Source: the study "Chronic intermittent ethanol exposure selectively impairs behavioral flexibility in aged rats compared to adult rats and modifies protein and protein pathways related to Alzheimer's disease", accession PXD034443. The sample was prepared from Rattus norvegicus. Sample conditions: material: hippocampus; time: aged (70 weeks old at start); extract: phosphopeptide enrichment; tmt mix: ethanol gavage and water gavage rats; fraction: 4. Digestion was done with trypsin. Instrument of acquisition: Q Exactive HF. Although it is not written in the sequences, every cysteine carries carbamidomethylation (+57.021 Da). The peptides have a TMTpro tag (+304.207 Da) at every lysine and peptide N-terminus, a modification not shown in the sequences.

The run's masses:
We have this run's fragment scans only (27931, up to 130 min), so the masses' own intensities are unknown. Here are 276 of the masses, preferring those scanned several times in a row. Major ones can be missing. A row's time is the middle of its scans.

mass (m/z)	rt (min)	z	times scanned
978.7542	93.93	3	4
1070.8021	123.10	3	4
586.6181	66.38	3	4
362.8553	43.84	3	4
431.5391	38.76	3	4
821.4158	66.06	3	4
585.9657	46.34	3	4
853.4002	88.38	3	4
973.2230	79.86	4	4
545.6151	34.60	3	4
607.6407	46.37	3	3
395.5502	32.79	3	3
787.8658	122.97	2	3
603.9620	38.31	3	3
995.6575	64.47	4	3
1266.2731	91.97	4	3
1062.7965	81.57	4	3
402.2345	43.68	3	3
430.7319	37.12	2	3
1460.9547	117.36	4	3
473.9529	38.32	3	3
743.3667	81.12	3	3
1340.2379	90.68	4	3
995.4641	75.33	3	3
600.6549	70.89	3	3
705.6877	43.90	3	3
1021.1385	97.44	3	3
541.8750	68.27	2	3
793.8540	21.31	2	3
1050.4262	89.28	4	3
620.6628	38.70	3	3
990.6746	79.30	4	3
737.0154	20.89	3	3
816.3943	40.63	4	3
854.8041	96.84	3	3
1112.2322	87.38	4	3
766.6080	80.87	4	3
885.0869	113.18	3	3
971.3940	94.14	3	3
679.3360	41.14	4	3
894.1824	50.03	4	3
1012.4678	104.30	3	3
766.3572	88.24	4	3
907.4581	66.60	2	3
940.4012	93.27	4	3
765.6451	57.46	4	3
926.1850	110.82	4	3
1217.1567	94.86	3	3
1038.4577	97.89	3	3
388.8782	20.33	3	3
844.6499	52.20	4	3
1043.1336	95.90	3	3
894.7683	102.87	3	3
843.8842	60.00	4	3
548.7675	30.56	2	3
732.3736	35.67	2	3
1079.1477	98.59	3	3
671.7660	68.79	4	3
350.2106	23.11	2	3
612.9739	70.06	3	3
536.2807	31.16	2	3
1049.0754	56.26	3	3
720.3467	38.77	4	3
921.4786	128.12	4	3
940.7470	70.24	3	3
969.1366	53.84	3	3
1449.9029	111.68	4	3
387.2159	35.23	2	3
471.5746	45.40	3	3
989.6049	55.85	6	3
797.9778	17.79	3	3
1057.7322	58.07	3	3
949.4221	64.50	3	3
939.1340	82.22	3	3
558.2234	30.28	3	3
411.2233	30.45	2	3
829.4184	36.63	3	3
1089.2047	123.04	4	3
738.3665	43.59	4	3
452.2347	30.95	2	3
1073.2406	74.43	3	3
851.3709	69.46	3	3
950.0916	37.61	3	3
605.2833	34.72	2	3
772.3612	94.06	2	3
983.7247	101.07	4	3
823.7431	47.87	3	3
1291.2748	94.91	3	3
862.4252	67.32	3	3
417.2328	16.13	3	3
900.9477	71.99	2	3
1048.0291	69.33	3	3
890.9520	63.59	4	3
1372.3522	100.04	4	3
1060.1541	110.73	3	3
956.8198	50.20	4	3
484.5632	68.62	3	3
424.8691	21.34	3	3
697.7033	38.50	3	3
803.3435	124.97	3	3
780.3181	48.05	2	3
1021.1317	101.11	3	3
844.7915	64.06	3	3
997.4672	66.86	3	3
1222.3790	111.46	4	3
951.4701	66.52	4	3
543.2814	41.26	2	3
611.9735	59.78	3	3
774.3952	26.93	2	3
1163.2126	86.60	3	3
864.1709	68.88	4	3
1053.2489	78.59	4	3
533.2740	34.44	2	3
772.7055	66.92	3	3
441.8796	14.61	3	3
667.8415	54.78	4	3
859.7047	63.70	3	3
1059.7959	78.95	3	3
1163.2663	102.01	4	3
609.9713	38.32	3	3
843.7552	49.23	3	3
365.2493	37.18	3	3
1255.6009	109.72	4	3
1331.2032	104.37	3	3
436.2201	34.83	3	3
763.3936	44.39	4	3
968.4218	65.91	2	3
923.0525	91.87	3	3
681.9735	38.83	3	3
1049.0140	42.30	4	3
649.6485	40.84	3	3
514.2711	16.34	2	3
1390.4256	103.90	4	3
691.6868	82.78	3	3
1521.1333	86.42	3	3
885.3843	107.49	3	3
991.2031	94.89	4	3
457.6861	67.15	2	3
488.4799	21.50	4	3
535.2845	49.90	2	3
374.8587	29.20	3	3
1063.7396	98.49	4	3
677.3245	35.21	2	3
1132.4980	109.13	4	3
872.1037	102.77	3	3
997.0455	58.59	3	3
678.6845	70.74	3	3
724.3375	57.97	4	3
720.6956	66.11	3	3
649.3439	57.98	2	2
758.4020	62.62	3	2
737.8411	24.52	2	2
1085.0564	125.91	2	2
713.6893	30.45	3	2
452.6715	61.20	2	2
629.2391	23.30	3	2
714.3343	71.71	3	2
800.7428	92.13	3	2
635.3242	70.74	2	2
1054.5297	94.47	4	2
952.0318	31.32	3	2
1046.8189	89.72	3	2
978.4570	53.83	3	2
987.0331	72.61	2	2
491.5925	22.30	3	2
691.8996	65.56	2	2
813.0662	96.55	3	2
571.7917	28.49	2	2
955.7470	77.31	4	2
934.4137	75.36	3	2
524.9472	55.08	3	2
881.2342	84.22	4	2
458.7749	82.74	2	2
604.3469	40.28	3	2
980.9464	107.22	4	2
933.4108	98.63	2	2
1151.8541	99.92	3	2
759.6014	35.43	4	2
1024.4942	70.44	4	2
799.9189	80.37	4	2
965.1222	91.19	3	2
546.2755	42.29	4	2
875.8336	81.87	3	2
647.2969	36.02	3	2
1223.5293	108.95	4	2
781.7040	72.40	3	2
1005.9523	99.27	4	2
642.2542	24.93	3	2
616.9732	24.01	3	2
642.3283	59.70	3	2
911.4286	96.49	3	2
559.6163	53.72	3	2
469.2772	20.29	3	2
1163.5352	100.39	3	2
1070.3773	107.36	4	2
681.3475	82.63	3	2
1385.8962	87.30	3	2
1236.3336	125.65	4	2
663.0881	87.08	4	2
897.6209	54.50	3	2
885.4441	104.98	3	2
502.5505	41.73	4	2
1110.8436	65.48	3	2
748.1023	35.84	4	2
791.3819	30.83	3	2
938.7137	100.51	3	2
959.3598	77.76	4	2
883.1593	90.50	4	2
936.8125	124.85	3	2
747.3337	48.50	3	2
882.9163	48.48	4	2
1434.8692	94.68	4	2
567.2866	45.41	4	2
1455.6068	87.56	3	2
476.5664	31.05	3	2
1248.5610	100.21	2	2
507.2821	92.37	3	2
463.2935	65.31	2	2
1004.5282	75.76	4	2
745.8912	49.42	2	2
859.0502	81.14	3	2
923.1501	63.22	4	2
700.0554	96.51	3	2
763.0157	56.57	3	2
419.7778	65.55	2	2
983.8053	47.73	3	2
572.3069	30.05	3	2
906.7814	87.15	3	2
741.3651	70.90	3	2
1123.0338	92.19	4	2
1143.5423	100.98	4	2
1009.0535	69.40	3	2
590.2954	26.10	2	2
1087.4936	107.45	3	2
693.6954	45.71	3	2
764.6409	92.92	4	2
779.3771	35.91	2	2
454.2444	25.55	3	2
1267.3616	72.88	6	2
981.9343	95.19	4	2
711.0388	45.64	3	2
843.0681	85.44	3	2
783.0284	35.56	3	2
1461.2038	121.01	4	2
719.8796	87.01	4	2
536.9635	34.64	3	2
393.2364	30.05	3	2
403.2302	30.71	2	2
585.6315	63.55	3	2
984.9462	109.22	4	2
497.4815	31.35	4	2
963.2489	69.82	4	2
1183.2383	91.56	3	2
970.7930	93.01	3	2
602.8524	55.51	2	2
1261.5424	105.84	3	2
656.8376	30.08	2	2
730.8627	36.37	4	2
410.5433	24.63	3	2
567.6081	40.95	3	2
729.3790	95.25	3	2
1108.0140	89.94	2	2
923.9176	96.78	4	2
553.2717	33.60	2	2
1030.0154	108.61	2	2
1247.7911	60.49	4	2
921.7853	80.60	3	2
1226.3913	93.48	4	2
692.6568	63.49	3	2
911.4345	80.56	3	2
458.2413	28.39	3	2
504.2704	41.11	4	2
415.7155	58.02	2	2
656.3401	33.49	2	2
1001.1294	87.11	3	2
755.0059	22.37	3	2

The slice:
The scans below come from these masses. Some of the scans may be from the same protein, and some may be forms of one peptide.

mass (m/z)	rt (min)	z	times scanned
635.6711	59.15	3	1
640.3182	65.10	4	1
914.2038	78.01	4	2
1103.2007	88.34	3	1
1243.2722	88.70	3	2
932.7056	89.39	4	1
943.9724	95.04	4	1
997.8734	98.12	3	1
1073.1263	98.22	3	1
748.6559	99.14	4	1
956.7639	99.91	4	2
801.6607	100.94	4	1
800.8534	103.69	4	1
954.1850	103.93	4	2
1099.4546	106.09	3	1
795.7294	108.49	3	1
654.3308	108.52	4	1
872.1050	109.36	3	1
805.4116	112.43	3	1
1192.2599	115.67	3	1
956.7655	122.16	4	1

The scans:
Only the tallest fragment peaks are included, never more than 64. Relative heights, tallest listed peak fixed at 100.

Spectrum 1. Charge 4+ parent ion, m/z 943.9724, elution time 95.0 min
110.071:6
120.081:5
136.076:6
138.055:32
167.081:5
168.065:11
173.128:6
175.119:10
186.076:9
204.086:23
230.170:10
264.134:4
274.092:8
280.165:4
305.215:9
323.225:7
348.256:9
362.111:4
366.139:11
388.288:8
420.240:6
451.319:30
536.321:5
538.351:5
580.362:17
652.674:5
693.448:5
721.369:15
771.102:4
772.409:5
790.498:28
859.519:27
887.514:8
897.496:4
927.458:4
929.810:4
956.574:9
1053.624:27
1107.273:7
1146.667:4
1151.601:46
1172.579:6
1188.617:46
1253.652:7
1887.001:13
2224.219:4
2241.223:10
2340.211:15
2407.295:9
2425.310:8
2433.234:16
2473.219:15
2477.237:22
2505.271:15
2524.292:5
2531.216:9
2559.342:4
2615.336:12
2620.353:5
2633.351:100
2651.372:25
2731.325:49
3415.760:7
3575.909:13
Ranking:
1) DVSDERLS[Phospho]PAKSPSLS[Phospho]PSPPS[Phospho]PIEK	30%
2) DVSDERLS[Phospho]PAKS[Phospho]PSLSPSPPS[Phospho]PIEK	20%
3) DVSDERLS[Phospho]PAKSPSLSPS[Phospho]PPS[Phospho]PIEK	15%
4) DVSDERLSPAKS[Phospho]PSLS[Phospho]PSPPS[Phospho]PIEK	10%
Labelled peaks, assuming the first:
  451.319 y1
  580.362 y2
  693.448 y3
  790.498 y4
  1151.601 y7
  420.240 b1
  721.369 b4
  1887.001 b11
  859.519 y5-H3PO4
  956.574 y6-H3PO4
  1053.624 y7-H3PO4
  1188.617 b8-H3PO4
  2340.211 b16-H3PO4
  2524.292 b18-H3PO4
  362.111 int(PPS[Phospho])
  305.215 intact tag

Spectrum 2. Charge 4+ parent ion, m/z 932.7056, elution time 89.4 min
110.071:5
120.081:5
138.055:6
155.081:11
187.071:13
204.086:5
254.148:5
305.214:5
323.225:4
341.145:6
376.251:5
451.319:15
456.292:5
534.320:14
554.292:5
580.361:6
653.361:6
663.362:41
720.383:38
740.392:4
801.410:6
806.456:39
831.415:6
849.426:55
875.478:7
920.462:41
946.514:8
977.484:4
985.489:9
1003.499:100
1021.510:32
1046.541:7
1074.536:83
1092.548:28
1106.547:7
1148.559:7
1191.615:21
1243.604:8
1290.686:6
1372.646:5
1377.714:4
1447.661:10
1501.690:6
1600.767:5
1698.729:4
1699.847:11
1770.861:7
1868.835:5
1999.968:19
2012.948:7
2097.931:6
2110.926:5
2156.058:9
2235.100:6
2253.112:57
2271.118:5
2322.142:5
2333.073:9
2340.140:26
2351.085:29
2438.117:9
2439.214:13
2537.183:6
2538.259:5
Ranking:
1) ASAEGEATAVVSPGVTQAVVEEHCAS[Phospho]PEEK	99%
Labelled peaks:
  451.319 y1
  580.361 y2
  806.456 y4
  1698.729 y11
  1868.835 y13
  2097.931 y15
  2351.085 y18
  2438.117 y19
  2537.183 y20
  376.251 b1
  534.320 b3
  663.362 b4
  720.383 b5
  849.426 b6
  920.462 b7
  1021.510 b8
  1092.548 b9
  1191.615 b10
  1290.686 b11
  1377.714 b12
  875.478 y5-H3PO4
  946.514 y6-H3PO4
  1106.547 y7-H3PO4
  1243.604 y8-H3PO4
  1372.646 y9-H3PO4
  1501.690 y10-H3PO4
  1600.767 y11-H3PO4
  1770.861 y13-H3PO4
  1999.968 y15-H3PO4
  2156.058 y17-H3PO4
  2253.112 y18-H3PO4
  2333.073 y18-H2O
  2340.140 y19-H3PO4
  2439.214 y20-H3PO4
  2538.259 y21-H3PO4
  831.415 b6-H2O
  1074.536 b9-H2O
  155.081 int(PG)
  187.071 int(EG)
  254.148 int(PGV)
  554.292 int(PGVTQA)
  110.071 imm(H)
  305.214 intact tag

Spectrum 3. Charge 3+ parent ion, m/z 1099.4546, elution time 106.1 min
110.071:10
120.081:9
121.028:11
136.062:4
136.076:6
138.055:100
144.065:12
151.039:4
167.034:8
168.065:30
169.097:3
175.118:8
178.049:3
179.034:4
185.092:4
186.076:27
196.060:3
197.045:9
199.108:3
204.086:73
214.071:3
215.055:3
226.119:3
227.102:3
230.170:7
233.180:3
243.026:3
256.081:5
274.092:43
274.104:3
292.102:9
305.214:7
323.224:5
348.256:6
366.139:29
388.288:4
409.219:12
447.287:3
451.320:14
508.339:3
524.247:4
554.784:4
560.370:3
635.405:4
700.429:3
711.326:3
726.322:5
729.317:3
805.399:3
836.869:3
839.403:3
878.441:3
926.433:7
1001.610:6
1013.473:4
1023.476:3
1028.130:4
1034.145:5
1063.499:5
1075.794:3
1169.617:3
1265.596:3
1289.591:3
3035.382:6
Ranking:
1) S[Phospho]EQSSM[Oxidation]SIEFGQES[Phospho]PEHSLAMDFSR	65%
2) SEQSS[Phospho]M[Oxidation]SIEFGQES[Phospho]PEHSLAMDFSR	10%
3) SEQS[Phospho]SM[Oxidation]SIEFGQES[Phospho]PEHSLAMDFSR	5%
4) SEQSSM[Oxidation]S[Phospho]IEFGQES[Phospho]PEHSLAMDFSR	5%
Labelled peaks, assuming the first:
  175.118 y1
  409.219 y3
  524.247 y4
  726.322 y6
  839.403 y7
  926.433 y8
  1063.499 y9
  1289.591 y11
  729.317 b3
  836.869 y15-H3PO4++
  805.399 b5-H3PO4
  110.071 imm(H)
  120.081 imm(F)
  305.214 intact tag

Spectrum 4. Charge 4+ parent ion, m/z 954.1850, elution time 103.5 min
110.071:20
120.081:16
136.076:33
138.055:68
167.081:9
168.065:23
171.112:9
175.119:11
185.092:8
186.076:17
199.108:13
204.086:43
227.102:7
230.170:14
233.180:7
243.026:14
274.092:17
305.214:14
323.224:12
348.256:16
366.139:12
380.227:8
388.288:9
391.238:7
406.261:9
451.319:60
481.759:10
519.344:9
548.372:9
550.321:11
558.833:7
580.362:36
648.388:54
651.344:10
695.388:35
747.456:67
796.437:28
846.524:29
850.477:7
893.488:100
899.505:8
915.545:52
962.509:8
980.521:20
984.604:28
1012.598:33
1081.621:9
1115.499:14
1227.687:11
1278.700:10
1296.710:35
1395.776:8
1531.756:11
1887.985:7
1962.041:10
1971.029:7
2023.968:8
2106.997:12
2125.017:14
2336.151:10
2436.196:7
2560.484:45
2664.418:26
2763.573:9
Ranking:
1) TLEVVS[Phospho]PSQS[Phospho]VTGSAGHT[Phospho]PYYQSPTDEK	55%
2) TLEVVS[Phospho]PSQS[Phospho]VTGS[Phospho]AGHTPYYQSPTDEK	30%
3) TLEVVS[Phospho]PSQS[Phospho]VT[Phospho]GSAGHTPYYQSPTDEK	5%
Labelled peaks, assuming the first:
  451.319 y1
  580.362 y2
  695.388 y3
  796.437 y4
  893.488 y5
  980.521 y6
  1531.756 y10
  406.261 b1
  519.344 b2
  648.388 b3
  747.456 b4
  846.524 b5
  962.509 y6-H2O
  481.759 y6-H2O++
  2023.968 y16-H3PO4
  2125.017 y17-H3PO4
  915.545 b6-H3PO4
  1012.598 b7-H3PO4
  1227.687 b9-H3PO4
  167.081 int(PS-H2O)
  171.112 int(PT-CO)
  185.092 int(PS)
  199.108 int(PT)
  366.139 int(VVS[Phospho])
  110.071 imm(H)
  136.076 imm(Y)
  305.214 intact tag

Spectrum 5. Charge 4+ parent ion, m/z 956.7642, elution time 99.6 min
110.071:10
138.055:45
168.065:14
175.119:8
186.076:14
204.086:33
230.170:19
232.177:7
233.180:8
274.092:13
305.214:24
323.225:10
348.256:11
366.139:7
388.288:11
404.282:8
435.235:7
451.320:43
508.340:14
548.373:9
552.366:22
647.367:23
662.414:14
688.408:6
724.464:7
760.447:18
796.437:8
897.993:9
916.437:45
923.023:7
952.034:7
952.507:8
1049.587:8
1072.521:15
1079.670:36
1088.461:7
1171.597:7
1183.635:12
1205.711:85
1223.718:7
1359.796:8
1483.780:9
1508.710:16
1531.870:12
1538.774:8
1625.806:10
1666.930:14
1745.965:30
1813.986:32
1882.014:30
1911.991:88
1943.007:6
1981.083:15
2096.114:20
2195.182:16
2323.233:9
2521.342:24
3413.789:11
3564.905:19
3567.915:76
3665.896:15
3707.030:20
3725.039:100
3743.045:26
Ranking:
1) KLGGDGS[Phospho]PTQVDVSQFGSFKEDTK	85%
2) KLGGDGSPT[Phospho]QVDVSQFGSFKEDTK	10%
Labelled peaks, assuming the first:
  451.320 y1
  552.366 y2
  796.437 y4
  688.408 y6++
  1666.930 y9
  897.993 y10++
  1882.014 y11
  1981.083 y12
  2096.114 y13
  2195.182 y14
  2323.233 y15
  2521.342 y17
  1079.670 b5
  1943.007 b13
  1205.711 b7-H3PO4
  1483.780 b9-H2O
  1531.870 b10-H3PO4
  1745.965 b12-H3PO4
  923.023 b13-H3PO4++
  952.507 precursor-NH3++++
  305.214 intact tag

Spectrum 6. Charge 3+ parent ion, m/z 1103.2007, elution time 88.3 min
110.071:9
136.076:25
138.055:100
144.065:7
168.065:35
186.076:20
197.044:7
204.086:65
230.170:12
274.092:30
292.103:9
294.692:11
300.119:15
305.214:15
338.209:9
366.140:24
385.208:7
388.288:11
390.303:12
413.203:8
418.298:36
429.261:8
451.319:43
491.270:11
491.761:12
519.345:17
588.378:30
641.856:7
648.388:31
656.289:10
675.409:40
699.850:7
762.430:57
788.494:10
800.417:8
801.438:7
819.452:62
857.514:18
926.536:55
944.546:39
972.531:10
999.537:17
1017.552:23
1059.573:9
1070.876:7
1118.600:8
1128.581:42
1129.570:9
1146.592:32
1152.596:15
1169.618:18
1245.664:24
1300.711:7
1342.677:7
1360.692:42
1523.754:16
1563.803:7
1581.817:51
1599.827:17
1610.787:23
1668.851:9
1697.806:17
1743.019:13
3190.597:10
Ranking:
1) ITENGPTEVDYSPSDIQDSS[Phospho]LSHK	98%
Labelled peaks:
  451.319 y1
  588.378 y2
  294.692 y2++
  675.409 y3
  338.209 y3++
  788.494 y4
  699.850 y9++
  1697.806 y12
  418.298 b1
  519.345 b2
  648.388 b3
  762.430 b4
  819.452 b5
  1017.552 b7
  1146.592 b8
  1245.664 b9
  1360.692 b10
  1523.754 b11
  1610.787 b12
  857.514 y5-H3PO4
  429.261 y5-H3PO4++
  944.546 y6-H3PO4
  1059.573 y7-H3PO4
  1300.711 y9-H3PO4
  1599.827 y12-H3PO4
  800.417 y12-H3PO4++
  801.438 b5-H2O
  999.537 b7-H2O
  1128.581 b8-H2O
  1129.570 b8-NH3
  1342.677 b10-H2O
  390.303 a1
  1118.600 a8
  300.119 int(PSD)
  413.203 int(PSDI)
  656.289 int(PSDIQD)
  110.071 imm(H)
  136.076 imm(Y)
  305.214 intact tag

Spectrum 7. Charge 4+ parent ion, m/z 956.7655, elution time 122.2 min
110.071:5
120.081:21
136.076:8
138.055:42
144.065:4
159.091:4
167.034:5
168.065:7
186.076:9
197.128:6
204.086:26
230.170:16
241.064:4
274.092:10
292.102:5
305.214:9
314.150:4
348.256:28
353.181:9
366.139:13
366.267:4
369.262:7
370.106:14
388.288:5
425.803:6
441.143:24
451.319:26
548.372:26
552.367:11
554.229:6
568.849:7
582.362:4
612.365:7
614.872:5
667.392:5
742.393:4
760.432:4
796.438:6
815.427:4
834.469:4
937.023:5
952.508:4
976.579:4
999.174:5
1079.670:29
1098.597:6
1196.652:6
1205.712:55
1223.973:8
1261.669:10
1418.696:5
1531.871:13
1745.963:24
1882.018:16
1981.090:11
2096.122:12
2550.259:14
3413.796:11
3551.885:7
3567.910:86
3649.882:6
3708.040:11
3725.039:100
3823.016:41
Same precursor as scan 5, but 23 min later. The peaks in common include that scan's b5, y1, y2, y4, y11, y12 and y13.
Ranking:
1) KLGGDGS[Phospho]PTQVDVSQFGSFKEDTK	55%
2) KLGGDGSPT[Phospho]QVDVSQFGSFKEDTK	40%
Labelled peaks, assuming the first:
  451.319 y1
  552.367 y2
  667.392 y3
  796.438 y4
  614.872 y5++
  760.432 y8++
  1882.018 y11
  1981.090 y12
  2096.122 y13
  369.262 b1++
  425.803 b2++
  1079.670 b5
  568.849 b6++
  815.427 b10++
  1205.712 b7-H3PO4
  742.393 b9-H2O++
  1531.871 b10-H3PO4
  1745.963 b12-H3PO4
  952.508 precursor-NH3++++
  120.081 imm(F)
  305.214 intact tag

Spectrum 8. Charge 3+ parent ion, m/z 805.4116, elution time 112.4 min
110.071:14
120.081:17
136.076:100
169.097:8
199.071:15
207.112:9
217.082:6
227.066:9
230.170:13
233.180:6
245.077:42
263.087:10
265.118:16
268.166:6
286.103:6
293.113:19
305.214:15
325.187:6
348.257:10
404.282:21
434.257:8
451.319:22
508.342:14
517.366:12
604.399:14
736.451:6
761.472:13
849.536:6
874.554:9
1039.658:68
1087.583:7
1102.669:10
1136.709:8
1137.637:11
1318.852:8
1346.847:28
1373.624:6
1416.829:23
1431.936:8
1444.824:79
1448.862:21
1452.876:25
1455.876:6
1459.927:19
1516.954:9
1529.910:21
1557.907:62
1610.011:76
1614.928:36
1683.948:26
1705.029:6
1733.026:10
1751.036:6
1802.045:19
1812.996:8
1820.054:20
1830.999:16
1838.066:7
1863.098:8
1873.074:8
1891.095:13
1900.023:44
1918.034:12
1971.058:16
Ranking:
1) VLSPLRS[Phospho]PPLIGSESAYED	95%
Labelled peaks:
  263.087 y2
  404.282 b1
  517.366 b2
  604.399 b3
  1137.637 b7
  1444.824 b10
  1557.907 b11
  1614.928 b12
  1830.999 b14
  1918.034 b15
  245.077 y2-H2O
  1039.658 b7-H3PO4
  1136.709 b8-H3PO4
  1346.847 b10-H3PO4
  1459.927 b11-H3PO4
  1516.954 b12-H3PO4
  1683.948 b13-H2O
  1733.026 b14-H3PO4
  1812.996 b14-H2O
  1820.054 b15-H3PO4
  1900.023 b15-H2O
  1891.095 b16-H3PO4
  1971.058 b16-H2O
  1416.829 a10
  1529.910 a11
  199.071 int(SE-H2O)
  217.082 int(SE)
  265.118 int(YE-CO)
  293.113 int(YE)
  136.076 imm(Y)
  305.214 intact tag

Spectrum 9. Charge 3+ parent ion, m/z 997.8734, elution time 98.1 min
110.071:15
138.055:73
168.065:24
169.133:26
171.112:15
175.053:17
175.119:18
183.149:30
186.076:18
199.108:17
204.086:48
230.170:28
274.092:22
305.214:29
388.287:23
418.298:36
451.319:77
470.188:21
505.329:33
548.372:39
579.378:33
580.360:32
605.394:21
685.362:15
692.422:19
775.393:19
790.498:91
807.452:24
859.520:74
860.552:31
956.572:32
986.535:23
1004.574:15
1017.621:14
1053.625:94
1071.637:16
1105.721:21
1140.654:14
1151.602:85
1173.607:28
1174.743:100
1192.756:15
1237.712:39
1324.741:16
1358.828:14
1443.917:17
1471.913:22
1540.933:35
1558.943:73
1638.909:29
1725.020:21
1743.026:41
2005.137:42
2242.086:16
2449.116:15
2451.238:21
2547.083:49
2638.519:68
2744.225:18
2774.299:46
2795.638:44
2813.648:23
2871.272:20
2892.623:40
Ranking:
1) LSPAKSPS[Phospho]LSPSPPS[Phospho]PIEK	55%
2) LSPAKS[Phospho]PSLSPSPPS[Phospho]PIEK	30%
3) LSPAKSPSLS[Phospho]PSPPS[Phospho]PIEK	10%
Labelled peaks, assuming the first:
  451.319 y1
  580.360 y2
  790.498 y4
  1151.602 y7
  418.298 b1
  505.329 b2
  1105.721 b5
  1192.756 b6
  859.520 y5-H3PO4
  956.572 y6-H3PO4
  1053.625 y7-H3PO4
  1140.654 y8-H3PO4
  1237.712 y9-H3PO4
  1324.741 y10-H3PO4
  1174.743 b6-H2O
  1358.828 b8-H3PO4
  1471.913 b9-H3PO4
  1558.943 b10-H3PO4
  1638.909 b10-H2O
  1743.026 b12-H3PO4
  305.214 intact tag

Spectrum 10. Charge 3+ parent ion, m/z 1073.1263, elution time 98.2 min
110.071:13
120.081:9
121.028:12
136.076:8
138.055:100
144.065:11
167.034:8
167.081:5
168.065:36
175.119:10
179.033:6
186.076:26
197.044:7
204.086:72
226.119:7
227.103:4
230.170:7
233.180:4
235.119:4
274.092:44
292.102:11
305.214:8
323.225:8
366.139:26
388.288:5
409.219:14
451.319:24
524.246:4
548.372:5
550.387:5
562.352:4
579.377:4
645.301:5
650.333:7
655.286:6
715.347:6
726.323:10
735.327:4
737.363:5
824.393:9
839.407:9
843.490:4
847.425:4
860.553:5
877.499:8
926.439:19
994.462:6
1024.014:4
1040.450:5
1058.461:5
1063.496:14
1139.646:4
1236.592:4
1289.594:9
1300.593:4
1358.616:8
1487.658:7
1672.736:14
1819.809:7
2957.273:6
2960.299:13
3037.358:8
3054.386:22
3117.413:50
Ranking:
1) SEQSSM[Oxidation]SIEFGQES[Phospho]PEHSLAMDFSR selected as M+1	55%
2) SEQ[Deamidated]S[Phospho]SM[Oxidation]SIEFGQESPEHSLAMDFSR	35%
Labelled peaks, assuming the first:
  175.119 y1
  409.219 y3
  524.246 y4
  655.286 y5
  726.323 y6
  839.407 y7
  926.439 y8
  1063.496 y9
  1289.594 y11
  645.301 y11++
  1358.616 y12-H3PO4
  1487.658 y13-H3PO4
  1672.736 y15-H3PO4
  1819.809 y16-H3PO4
  1040.450 b7-NH3
  110.071 imm(H)
  120.081 imm(F)
  305.214 intact tag

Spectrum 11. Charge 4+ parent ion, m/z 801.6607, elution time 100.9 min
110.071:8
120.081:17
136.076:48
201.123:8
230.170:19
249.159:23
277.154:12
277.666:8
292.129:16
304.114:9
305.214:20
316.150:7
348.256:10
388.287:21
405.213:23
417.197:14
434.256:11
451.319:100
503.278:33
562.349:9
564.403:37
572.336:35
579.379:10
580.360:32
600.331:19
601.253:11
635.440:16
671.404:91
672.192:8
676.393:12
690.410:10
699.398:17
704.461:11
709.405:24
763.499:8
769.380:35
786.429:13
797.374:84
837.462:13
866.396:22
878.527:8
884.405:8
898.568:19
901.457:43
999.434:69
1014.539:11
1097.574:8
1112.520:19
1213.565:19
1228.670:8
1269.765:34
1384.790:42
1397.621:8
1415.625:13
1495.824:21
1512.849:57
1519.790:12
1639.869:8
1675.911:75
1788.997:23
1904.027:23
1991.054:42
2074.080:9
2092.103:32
Ranking:
1) ES[Phospho]PVSDLTSDLYQDKQEEK	99%
Labelled peaks:
  451.319 y1
  580.360 y2
  709.405 y3
  837.462 y4
  1269.765 y5
  1384.790 y6
  1512.849 y7
  1675.911 y8
  1788.997 y9
  1904.027 y10
  1991.054 y11
  2092.103 y12
  434.256 b1
  601.253 b2
  797.374 b4
  884.405 b5
  999.434 b6
  1112.520 b7
  1213.565 b8
  1415.625 b10
  562.349 y2-H2O
  1495.824 y7-NH3
  2074.080 y12-H2O
  503.278 b2-H3PO4
  600.331 b3-H3PO4
  699.398 b4-H3PO4
  786.429 b5-H3PO4
  866.396 b5-H2O
  901.457 b6-H3PO4
  1014.539 b7-H3PO4
  1397.621 b10-H2O
  769.380 a4
  249.159 int(LY-CO)
  277.154 int(LY)
  292.129 int(YQ)
  304.114 int(TSD)
  316.150 int(SDL)
  405.213 int(LYQ)
  417.197 int(SDLT)
  676.393 int(QDK)
  690.410 int(KQE)
  136.076 imm(Y)
  305.214 intact tag

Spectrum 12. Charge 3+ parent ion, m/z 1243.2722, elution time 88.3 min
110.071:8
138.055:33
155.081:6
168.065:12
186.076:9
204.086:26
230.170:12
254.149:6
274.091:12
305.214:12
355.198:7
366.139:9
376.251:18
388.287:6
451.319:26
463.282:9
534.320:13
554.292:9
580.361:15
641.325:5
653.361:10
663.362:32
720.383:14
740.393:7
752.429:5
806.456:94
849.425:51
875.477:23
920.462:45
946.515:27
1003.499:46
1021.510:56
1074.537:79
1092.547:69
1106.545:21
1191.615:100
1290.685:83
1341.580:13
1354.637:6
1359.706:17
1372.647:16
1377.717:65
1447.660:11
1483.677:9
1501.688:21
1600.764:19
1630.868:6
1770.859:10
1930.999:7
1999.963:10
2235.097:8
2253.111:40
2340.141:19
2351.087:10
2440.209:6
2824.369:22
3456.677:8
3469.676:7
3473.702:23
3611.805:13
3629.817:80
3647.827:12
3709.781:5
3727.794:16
The same neutral mass as scan 2, at another charge. Recurring here: that scan's b9, b10, b11, b12, y1, y2, y4 and y18.
Ranking:
1) ASAEGEATAVVSPGVTQAVVEEHCAS[Phospho]PEEK	99%
Labelled peaks:
  451.319 y1
  580.361 y2
  806.456 y4
  1341.580 y8
  2351.087 y18
  376.251 b1
  463.282 b2
  534.320 b3
  663.362 b4
  720.383 b5
  849.425 b6
  920.462 b7
  1021.510 b8
  1092.547 b9
  1191.615 b10
  1290.685 b11
  1377.717 b12
  1630.868 b15
  1930.999 b18
  875.477 y5-H3PO4
  946.515 y6-H3PO4
  1106.545 y7-H3PO4
  1372.647 y9-H3PO4
  1501.688 y10-H3PO4
  1600.764 y11-H3PO4
  1770.859 y13-H3PO4
  1999.963 y15-H3PO4
  2253.111 y18-H3PO4
  2340.141 y19-H3PO4
  1003.499 b8-H2O
  1074.537 b9-H2O
  1359.706 b12-H2O
  2824.369 b26-H3PO4
  3727.794 precursor
  155.081 int(PG)
  254.149 int(PGV)
  355.198 int(PGVT)
  554.292 int(PGVTQA)
  110.071 imm(H)
  305.214 intact tag

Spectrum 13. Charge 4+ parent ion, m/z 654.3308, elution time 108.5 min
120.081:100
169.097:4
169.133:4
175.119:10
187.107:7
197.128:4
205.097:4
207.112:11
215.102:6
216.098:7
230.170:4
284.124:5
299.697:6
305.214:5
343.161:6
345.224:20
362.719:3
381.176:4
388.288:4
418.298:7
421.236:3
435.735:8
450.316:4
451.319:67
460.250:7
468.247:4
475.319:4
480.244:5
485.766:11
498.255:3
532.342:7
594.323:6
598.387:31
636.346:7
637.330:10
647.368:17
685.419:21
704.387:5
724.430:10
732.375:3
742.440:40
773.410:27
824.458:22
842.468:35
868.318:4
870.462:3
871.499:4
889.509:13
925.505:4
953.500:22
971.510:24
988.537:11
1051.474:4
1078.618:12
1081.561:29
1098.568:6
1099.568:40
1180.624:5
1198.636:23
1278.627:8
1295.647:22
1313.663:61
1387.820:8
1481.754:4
Ranking:
1) LGGDGS[Phospho]PTQVDVSQFGSFK	99%
Labelled peaks:
  451.319 y1
  598.387 y2
  299.697 y2++
  685.419 y3
  742.440 y4
  889.509 y5
  773.410 y11++
  418.298 b1
  475.319 b2
  532.342 b3
  647.368 b4
  704.387 b5
  724.430 y4-H2O
  362.719 y4-H2O++
  871.499 y5-H2O
  870.462 b7-H3PO4
  971.510 b8-H3PO4
  1051.474 b8-H2O
  1099.568 b9-H3PO4
  1198.636 b10-H3PO4
  1313.663 b11-H3PO4
  169.097 int(VS-H2O)
  187.107 int(VS)
  205.097 int(FG)
  215.102 int(VD)
  216.098 int(SQ)
  343.161 int(QVD)
  120.081 imm(F)
  305.214 intact tag

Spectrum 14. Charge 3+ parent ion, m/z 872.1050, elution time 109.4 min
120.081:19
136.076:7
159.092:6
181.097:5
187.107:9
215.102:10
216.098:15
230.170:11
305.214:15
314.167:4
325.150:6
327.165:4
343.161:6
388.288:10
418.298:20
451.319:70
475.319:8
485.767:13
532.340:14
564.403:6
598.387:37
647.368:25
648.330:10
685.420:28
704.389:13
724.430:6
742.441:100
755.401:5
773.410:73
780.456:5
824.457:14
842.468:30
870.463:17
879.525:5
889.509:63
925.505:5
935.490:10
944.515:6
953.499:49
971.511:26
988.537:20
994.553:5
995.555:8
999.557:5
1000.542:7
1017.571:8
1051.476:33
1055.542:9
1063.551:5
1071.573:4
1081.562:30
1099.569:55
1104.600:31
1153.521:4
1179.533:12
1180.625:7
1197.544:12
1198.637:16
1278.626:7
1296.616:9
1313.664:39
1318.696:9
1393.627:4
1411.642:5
The same neutral mass as scan 13, in a different charge state. Shared peaks include that scan's b4, b5, y1, y2, y3, y4, y5 and y11++.
Ranking:
1) LGGDGS[Phospho]PTQVDVSQFGSFK	99%
Labelled peaks:
  451.319 y1
  598.387 y2
  685.420 y3
  742.441 y4
  889.509 y5
  1017.571 y6
  1104.600 y7
  1318.696 y9
  773.410 y11++
  418.298 b1
  475.319 b2
  532.340 b3
  647.368 b4
  704.389 b5
  1197.544 b9
  1296.616 b10
  1411.642 b11
  724.430 y4-H2O
  999.557 y6-H2O
  1000.542 y6-NH3
  935.490 y15-H3PO4++
  870.463 b7-H3PO4
  971.511 b8-H3PO4
  1051.476 b8-H2O
  1099.569 b9-H3PO4
  1179.533 b9-H2O
  1198.637 b10-H3PO4
  1313.664 b11-H3PO4
  1393.627 b11-H2O
  187.107 int(VS)
  215.102 int(VD)
  216.098 int(SQ)
  327.165 int(PTQ)
  343.161 int(QVD)
  120.081 imm(F)
  305.214 intact tag

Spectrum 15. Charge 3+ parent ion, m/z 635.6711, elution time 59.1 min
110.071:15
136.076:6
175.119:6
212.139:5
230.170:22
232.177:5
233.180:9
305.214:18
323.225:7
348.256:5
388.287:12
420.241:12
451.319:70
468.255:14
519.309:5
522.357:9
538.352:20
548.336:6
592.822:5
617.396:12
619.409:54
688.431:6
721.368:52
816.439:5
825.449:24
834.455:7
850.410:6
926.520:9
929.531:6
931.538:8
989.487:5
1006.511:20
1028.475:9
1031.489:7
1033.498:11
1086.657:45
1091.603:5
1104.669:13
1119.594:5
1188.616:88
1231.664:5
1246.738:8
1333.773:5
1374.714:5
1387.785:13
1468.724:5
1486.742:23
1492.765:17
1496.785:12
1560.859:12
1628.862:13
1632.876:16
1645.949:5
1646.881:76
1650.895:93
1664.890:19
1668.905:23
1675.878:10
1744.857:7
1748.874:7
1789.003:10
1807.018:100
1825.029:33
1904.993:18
Ranking:
1) DVSDERLS[Phospho]PAK	99%
Labelled peaks:
  451.319 y1
  522.357 y2
  619.409 y3
  592.822 y7++
  420.241 b1
  519.309 b2
  721.368 b4
  850.410 b5
  1006.511 b6
  1119.594 b7
  688.431 y4-H3PO4
  1086.657 y7-H3PO4
  1387.785 y10-H3PO4
  1468.724 y10-NH3
  989.487 b6-NH3
  1188.616 b8-H3PO4
  1091.603 a7
  1904.993 precursor
  305.214 intact tag

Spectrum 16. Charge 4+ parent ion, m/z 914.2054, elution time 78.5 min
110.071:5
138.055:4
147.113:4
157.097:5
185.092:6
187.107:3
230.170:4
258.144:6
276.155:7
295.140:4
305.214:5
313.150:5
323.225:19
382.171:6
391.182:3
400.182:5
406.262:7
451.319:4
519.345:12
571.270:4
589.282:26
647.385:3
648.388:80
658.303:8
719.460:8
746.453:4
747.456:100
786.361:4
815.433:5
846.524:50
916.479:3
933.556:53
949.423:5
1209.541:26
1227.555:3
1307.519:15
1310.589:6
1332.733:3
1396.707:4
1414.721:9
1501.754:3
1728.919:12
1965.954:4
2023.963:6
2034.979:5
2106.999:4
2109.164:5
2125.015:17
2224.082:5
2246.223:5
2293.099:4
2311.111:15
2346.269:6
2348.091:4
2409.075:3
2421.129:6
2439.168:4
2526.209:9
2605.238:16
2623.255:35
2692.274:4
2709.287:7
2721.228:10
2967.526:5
Ranking:
1) TLEVVSPSQSVTGSAGHTPYYQS[Phospho]PTDEK	55%
2) TLEVVSPSQSVTGSAGHT[Phospho]PYYQSPTDEK	20%
3) TLEVVSPSQSVTGS[Phospho]AGHTPYYQSPTDEK	5%
4) TLEVVSPSQSVTGSAGHTPYYQSPT[Phospho]DEK	5%
Labelled peaks, assuming the first:
  451.319 y1
  2409.075 y19
  2721.228 y22
  406.262 b1
  519.345 b2
  648.388 b3
  747.456 b4
  846.524 b5
  933.556 b6
  1332.733 b10
  2023.963 y16-H3PO4
  2125.015 y17-H3PO4
  2224.082 y18-H3PO4
  2311.111 y19-H3PO4
  2439.168 y20-H3PO4
  2526.209 y21-H3PO4
  2623.255 y22-H3PO4
  719.460 a4
  157.097 int(SP-CO)
  185.092 int(SP)
  187.107 int(VS)
  258.144 int(VTG)
  295.140 int(PSQ-H2O)
  313.150 int(PSQ)
  400.182 int(SPSQ)
  110.071 imm(H)
  305.214 intact tag

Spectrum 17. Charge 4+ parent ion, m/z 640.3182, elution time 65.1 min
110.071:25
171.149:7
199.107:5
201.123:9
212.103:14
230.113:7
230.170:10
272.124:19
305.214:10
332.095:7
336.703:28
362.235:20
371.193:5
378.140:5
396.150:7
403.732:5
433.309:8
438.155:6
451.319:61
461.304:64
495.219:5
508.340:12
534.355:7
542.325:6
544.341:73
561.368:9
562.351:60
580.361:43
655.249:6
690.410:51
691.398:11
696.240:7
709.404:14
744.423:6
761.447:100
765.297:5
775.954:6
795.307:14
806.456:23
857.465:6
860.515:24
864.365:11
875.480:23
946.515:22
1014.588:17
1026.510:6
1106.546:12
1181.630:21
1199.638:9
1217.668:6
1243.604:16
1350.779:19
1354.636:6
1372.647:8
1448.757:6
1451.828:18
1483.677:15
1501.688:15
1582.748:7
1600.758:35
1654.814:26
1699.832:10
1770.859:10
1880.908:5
Compared with scan 2, the neutral mass is about 1169.55 Da lighter. The peaks in common include scan 2's y1, y2 and y4.
Ranking:
1) GVTQAVVEEHCAS[Phospho]PEEK	99%
Labelled peaks:
  451.319 y1
  580.361 y2
  709.404 y3
  806.456 y4
  403.732 y4++
  362.235 b1
  461.304 b2
  562.351 b3
  690.410 b4
  761.447 b5
  860.515 b6
  1217.668 b9
  691.398 y3-H2O
  875.480 y5-H3PO4
  946.515 y6-H3PO4
  1106.546 y7-H3PO4
  1243.604 y8-H3PO4
  1372.647 y9-H3PO4
  1501.688 y10-H3PO4
  1600.758 y11-H3PO4
  1699.832 y12-H3PO4
  1770.859 y13-H3PO4
  544.341 b3-H2O
  744.423 b5-NH3
  1654.814 b13-H3PO4
  1880.908 b15-H3PO4
  433.309 a2
  534.355 a3
  201.123 int(VT)
  212.103 int(TQ-H2O)
  230.113 int(TQ)
  378.140 int(EEH-H2O)
  396.150 int(EEH)
  495.219 int(VEEH)
  110.071 imm(H)
  305.214 intact tag

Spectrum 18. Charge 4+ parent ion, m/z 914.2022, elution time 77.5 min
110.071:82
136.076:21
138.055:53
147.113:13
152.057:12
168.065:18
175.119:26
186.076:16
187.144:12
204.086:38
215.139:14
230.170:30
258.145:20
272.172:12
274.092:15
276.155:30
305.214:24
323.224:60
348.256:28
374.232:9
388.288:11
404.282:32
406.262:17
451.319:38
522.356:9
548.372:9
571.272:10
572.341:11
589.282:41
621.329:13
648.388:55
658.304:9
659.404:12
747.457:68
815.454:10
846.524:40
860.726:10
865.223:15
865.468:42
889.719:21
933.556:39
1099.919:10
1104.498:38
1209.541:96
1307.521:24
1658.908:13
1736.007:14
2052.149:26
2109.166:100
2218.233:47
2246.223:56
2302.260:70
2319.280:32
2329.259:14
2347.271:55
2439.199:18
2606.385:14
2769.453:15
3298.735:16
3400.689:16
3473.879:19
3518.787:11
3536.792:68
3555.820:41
Ranking:
1) TLEVVSPS[Phospho]QSVTGSAGHTPYYQSPTDEK	15%
2) TLEVVSPSQS[Phospho]VTGSAGHTPYYQSPTDEK	15%
3) TLEVVSPSQSVTGSAGHTPYYQS[Phospho]PTDEK	15%
4) TLEVVSPSQSVTGS[Phospho]AGHTPYYQSPTDEK	10%
Labelled peaks, assuming the first:
  451.319 y1
  406.262 b1
  648.388 b3
  747.457 b4
  846.524 b5
  933.556 b6
  258.145 int(VTG)
  110.071 imm(H)
  136.076 imm(Y)
  305.214 intact tag

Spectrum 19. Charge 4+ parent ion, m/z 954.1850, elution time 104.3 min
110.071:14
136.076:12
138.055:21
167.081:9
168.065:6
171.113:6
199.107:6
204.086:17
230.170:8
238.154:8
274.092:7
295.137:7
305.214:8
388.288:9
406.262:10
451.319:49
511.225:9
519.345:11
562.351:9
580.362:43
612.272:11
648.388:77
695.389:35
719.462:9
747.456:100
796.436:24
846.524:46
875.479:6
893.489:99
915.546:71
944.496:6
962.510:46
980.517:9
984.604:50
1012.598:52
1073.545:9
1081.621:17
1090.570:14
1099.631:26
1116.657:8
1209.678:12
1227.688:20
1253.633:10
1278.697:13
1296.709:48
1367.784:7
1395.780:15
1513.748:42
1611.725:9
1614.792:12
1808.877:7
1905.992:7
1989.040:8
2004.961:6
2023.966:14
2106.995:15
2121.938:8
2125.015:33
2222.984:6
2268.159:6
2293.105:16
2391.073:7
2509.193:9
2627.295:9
Ranking:
1) TLEVVS[Phospho]PS[Phospho]QSVTGSAGHTPYYQS[Phospho]PTDEK	99%
Labelled peaks:
  451.319 y1
  580.362 y2
  695.389 y3
  796.436 y4
  893.489 y5
  1611.725 y10
  2121.938 y16
  2222.984 y17
  406.262 b1
  519.345 b2
  648.388 b3
  747.456 b4
  846.524 b5
  562.351 y2-H2O
  875.479 y5-H2O
  962.510 y6-H3PO4
  1090.570 y7-H3PO4
  1253.633 y8-H3PO4
  1513.748 y10-H3PO4
  1614.792 y11-H3PO4
  1808.877 y13-H3PO4
  2023.966 y16-H3PO4
  2125.015 y17-H3PO4
  2391.073 y19-H2O
  915.546 b6-H3PO4
  1012.598 b7-H3PO4
  719.462 a4
  171.113 int(TP-CO)
  199.107 int(TP)
  110.071 imm(H)
  136.076 imm(Y)
  305.214 intact tag

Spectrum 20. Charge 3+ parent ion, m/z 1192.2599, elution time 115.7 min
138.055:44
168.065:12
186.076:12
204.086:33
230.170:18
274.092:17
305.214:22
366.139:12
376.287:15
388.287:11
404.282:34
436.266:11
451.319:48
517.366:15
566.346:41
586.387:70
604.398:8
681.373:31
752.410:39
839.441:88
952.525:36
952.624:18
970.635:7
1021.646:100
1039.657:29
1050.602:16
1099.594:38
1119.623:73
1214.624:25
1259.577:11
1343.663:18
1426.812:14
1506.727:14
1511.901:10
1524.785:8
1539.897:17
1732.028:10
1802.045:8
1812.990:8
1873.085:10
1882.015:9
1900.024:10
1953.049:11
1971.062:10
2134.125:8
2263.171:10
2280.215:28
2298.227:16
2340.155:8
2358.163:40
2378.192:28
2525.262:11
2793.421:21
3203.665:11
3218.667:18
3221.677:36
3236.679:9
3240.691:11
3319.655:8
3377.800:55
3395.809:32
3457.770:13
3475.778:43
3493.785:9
Ranking:
1) VLS[Phospho]PLRS[Phospho]PPLIGSESAYEDFLSADDK	95%
Labelled peaks:
  451.319 y1
  566.346 y2
  681.373 y3
  752.410 y4
  839.441 y5
  952.525 y6
  1099.594 y7
  1214.624 y8
  1343.663 y9
  1506.727 y10
  2358.163 y19
  404.282 b1
  517.366 b2
  1050.602 b6
  1524.785 b10
  2340.155 y19-H2O
  2793.421 y23-H3PO4
  586.387 b3-H3PO4
  952.624 b6-H3PO4
  1119.623 b7-H3PO4
  1426.812 b10-H3PO4
  1539.897 b11-H3PO4
  1812.990 b14-H3PO4
  1900.024 b15-H3PO4
  1971.062 b16-H3PO4
  2134.125 b17-H3PO4
  2263.171 b18-H3PO4
  2378.192 b19-H3PO4
  2525.262 b20-H3PO4
  376.287 a1
  305.214 intact tag

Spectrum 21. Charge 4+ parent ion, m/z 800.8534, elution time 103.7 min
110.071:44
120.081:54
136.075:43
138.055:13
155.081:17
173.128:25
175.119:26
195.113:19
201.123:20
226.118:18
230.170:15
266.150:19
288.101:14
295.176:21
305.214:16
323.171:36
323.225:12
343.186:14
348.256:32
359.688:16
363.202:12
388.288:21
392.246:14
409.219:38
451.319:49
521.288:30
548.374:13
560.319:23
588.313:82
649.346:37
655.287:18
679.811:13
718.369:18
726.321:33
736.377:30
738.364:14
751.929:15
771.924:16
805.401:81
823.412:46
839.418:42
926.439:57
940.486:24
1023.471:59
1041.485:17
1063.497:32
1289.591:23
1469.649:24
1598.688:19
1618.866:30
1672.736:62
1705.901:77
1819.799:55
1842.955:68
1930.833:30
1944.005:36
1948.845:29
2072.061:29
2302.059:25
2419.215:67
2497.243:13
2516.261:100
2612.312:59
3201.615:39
Ranking:
1) SEQSSMSIEFGQES[Phospho]PEHSLAMDFSR	99%
Labelled peaks:
  175.119 y1
  409.219 y3
  655.287 y5
  726.321 y6
  926.439 y8
  1063.497 y9
  1289.591 y11
  392.246 b1
  521.288 b2
  649.346 b3
  736.377 b4
  823.412 b5
  1041.485 b7
  679.811 y12-H3PO4++
  1672.736 y15-H3PO4
  1819.799 y16-H3PO4
  1948.845 y17-H3PO4
  718.369 b4-H2O
  805.401 b5-H2O
  1023.471 b7-H2O
  173.128 int(SI-CO)
  201.123 int(SI)
  110.071 imm(H)
  120.081 imm(F)
  305.214 intact tag

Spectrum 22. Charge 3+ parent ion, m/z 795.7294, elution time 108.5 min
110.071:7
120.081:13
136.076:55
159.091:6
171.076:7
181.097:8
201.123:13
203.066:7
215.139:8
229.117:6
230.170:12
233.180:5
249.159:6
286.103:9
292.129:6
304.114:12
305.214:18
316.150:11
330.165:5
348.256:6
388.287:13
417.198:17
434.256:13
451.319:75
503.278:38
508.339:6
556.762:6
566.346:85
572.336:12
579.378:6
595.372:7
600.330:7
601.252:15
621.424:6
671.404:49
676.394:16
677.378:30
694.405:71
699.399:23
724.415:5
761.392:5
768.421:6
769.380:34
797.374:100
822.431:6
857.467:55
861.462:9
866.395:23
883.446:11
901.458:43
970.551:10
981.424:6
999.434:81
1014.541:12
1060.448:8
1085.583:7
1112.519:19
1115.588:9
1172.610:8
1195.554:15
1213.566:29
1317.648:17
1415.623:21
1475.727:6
Against scan 11, this peptide measures about 818.45 Da lighter. Recurring here: scan 11's b1, b2, b4, b6, b7, b8, b10 and y1. Shifted by that mass: scan 11's y6 to 566.346 (y2 here), y7 to 694.405 (y3 here), y8 to 857.467 (y4 here), y9 to 970.551 (y5 here), y10 to 1085.583 (y6 here).
Ranking:
1) ES[Phospho]PVSDLTSDLYQDK	99%
Labelled peaks:
  451.319 y1
  566.346 y2
  694.405 y3
  857.467 y4
  970.551 y5
  1085.583 y6
  1172.610 y7
  434.256 b1
  601.252 b2
  797.374 b4
  999.434 b6
  1112.519 b7
  1213.566 b8
  1415.623 b10
  676.394 y3-H2O
  677.378 y3-NH3
  503.278 b2-H3PO4
  600.330 b3-H3PO4
  699.399 b4-H3PO4
  866.395 b5-H2O
  901.458 b6-H3PO4
  981.424 b6-H2O
  1014.541 b7-H3PO4
  1115.588 b8-H3PO4
  1195.554 b8-H2O
  1317.648 b10-H3PO4
  769.380 a4
  201.123 int(DL-CO)
  203.066 int(SD)
  215.139 int(LT)
  229.117 int(DL)
  286.103 int(TSD-H2O)
  292.129 int(YQ)
  304.114 int(TSD)
  316.150 int(SDL)
  330.165 int(DLT)
  417.198 int(SDLT)
  136.076 imm(Y)
  305.214 intact tag

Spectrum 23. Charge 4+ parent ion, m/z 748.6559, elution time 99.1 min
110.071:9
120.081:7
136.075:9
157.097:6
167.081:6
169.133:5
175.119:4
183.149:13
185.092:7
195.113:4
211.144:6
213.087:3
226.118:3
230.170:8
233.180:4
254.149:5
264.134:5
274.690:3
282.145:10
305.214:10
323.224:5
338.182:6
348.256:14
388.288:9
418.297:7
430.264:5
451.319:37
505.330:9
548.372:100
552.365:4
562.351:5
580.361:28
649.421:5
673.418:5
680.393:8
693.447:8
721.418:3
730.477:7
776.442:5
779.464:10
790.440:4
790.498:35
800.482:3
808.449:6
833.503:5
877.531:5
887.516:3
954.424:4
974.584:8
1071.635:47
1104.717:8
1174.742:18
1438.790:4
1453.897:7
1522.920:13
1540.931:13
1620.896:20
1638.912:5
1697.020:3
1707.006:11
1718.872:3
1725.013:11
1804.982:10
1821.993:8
Ranking:
1) LSPAKS[Phospho]PS[Phospho]LSPSPPSPIEK	85%
2) LSPAKS[Phospho]PSLS[Phospho]PSPPSPIEK	10%
Labelled peaks, assuming the first:
  451.319 y1
  580.361 y2
  693.447 y3
  790.498 y4
  877.531 y5
  974.584 y6
  1071.635 y7
  418.297 b1
  505.330 b2
  673.418 b4
  562.351 y2-H2O
  430.264 y5-H2O++
  1174.742 b6-H3PO4
  1438.790 b8-H3PO4
  776.442 b9-H3PO4++
  1638.912 b10-H3PO4
  1718.872 b10-H2O
  264.134 int(PSP-H2O)
  282.145 int(PSP)
  305.214 intact tag

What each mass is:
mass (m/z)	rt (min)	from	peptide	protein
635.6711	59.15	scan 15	DVSDERLS[Phospho]PAK	Map1b
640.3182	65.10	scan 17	GVTQAVVEEHCAS[Phospho]PEEK	Map1b
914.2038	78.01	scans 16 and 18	TLEVVSPSQSVTGSAGHTPYYQS[Phospho]PTDEK (site uncertain)	Map1b
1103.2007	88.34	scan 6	ITENGPTEVDYSPSDIQDSS[Phospho]LSHK	Map1b
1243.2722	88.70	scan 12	ASAEGEATAVVSPGVTQAVVEEHCAS[Phospho]PEEK	Map1b
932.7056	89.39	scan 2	ASAEGEATAVVSPGVTQAVVEEHCAS[Phospho]PEEK	Map1b
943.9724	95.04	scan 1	DVSDERLS[Phospho]PAKSPSLS[Phospho]PSPPS[Phospho]PIEK (only a guess)	Map1b, if the peptide is right
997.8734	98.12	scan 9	LSPAKSPS[Phospho]LSPSPPS[Phospho]PIEK (site uncertain)	Map1b
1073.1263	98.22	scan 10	SEQSSM[Oxidation]SIEFGQES[Phospho]PEHSLAMDFSR selected as M+1 (modification uncertain)	Map1b
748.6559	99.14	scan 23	LSPAKS[Phospho]PS[Phospho]LSPSPPSPIEK (site uncertain)	Map1b
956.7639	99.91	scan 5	KLGGDGS[Phospho]PTQVDVSQFGSFKEDTK (site uncertain)	Map1b
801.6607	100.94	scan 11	ES[Phospho]PVSDLTSDLYQDKQEEK	Map1b
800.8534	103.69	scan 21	SEQSSMSIEFGQES[Phospho]PEHSLAMDFSR	Map1b
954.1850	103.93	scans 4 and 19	TLEVVS[Phospho]PS[Phospho]QSVTGSAGHTPYYQS[Phospho]PTDEK	Map1b
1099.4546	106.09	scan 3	S[Phospho]EQSSM[Oxidation]SIEFGQES[Phospho]PEHSLAMDFSR (site uncertain)	Map1b
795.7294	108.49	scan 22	ES[Phospho]PVSDLTSDLYQDK	Map1b
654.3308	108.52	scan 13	LGGDGS[Phospho]PTQVDVSQFGSFK	Map1b
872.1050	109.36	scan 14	LGGDGS[Phospho]PTQVDVSQFGSFK	Map1b
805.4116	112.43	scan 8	VLSPLRS[Phospho]PPLIGSESAYED	Map1b
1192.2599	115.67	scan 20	VLS[Phospho]PLRS[Phospho]PPLIGSESAYEDFLSADDK	Map1b
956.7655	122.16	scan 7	KLGGDGS[Phospho]PTQVDVSQFGSFKEDTK (site uncertain)	Map1b

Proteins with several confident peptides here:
- Scans 2, 3, 4, 5, 6, 7, 8, 9, 10, 11, 12, 13, 14, 15, 16, 17, 19, 20, 21, 22 and 23: 13 peptides of Microtubule-associated protein 1B (Map1b, P15205). These scans cover residues 1237-1261, 1280-1337, 1387-1412, 1435-1453, 1488-1511, 1633-1657 and 1672-1695 of its 2461 residues. Scans 1 and 18 may belong here too.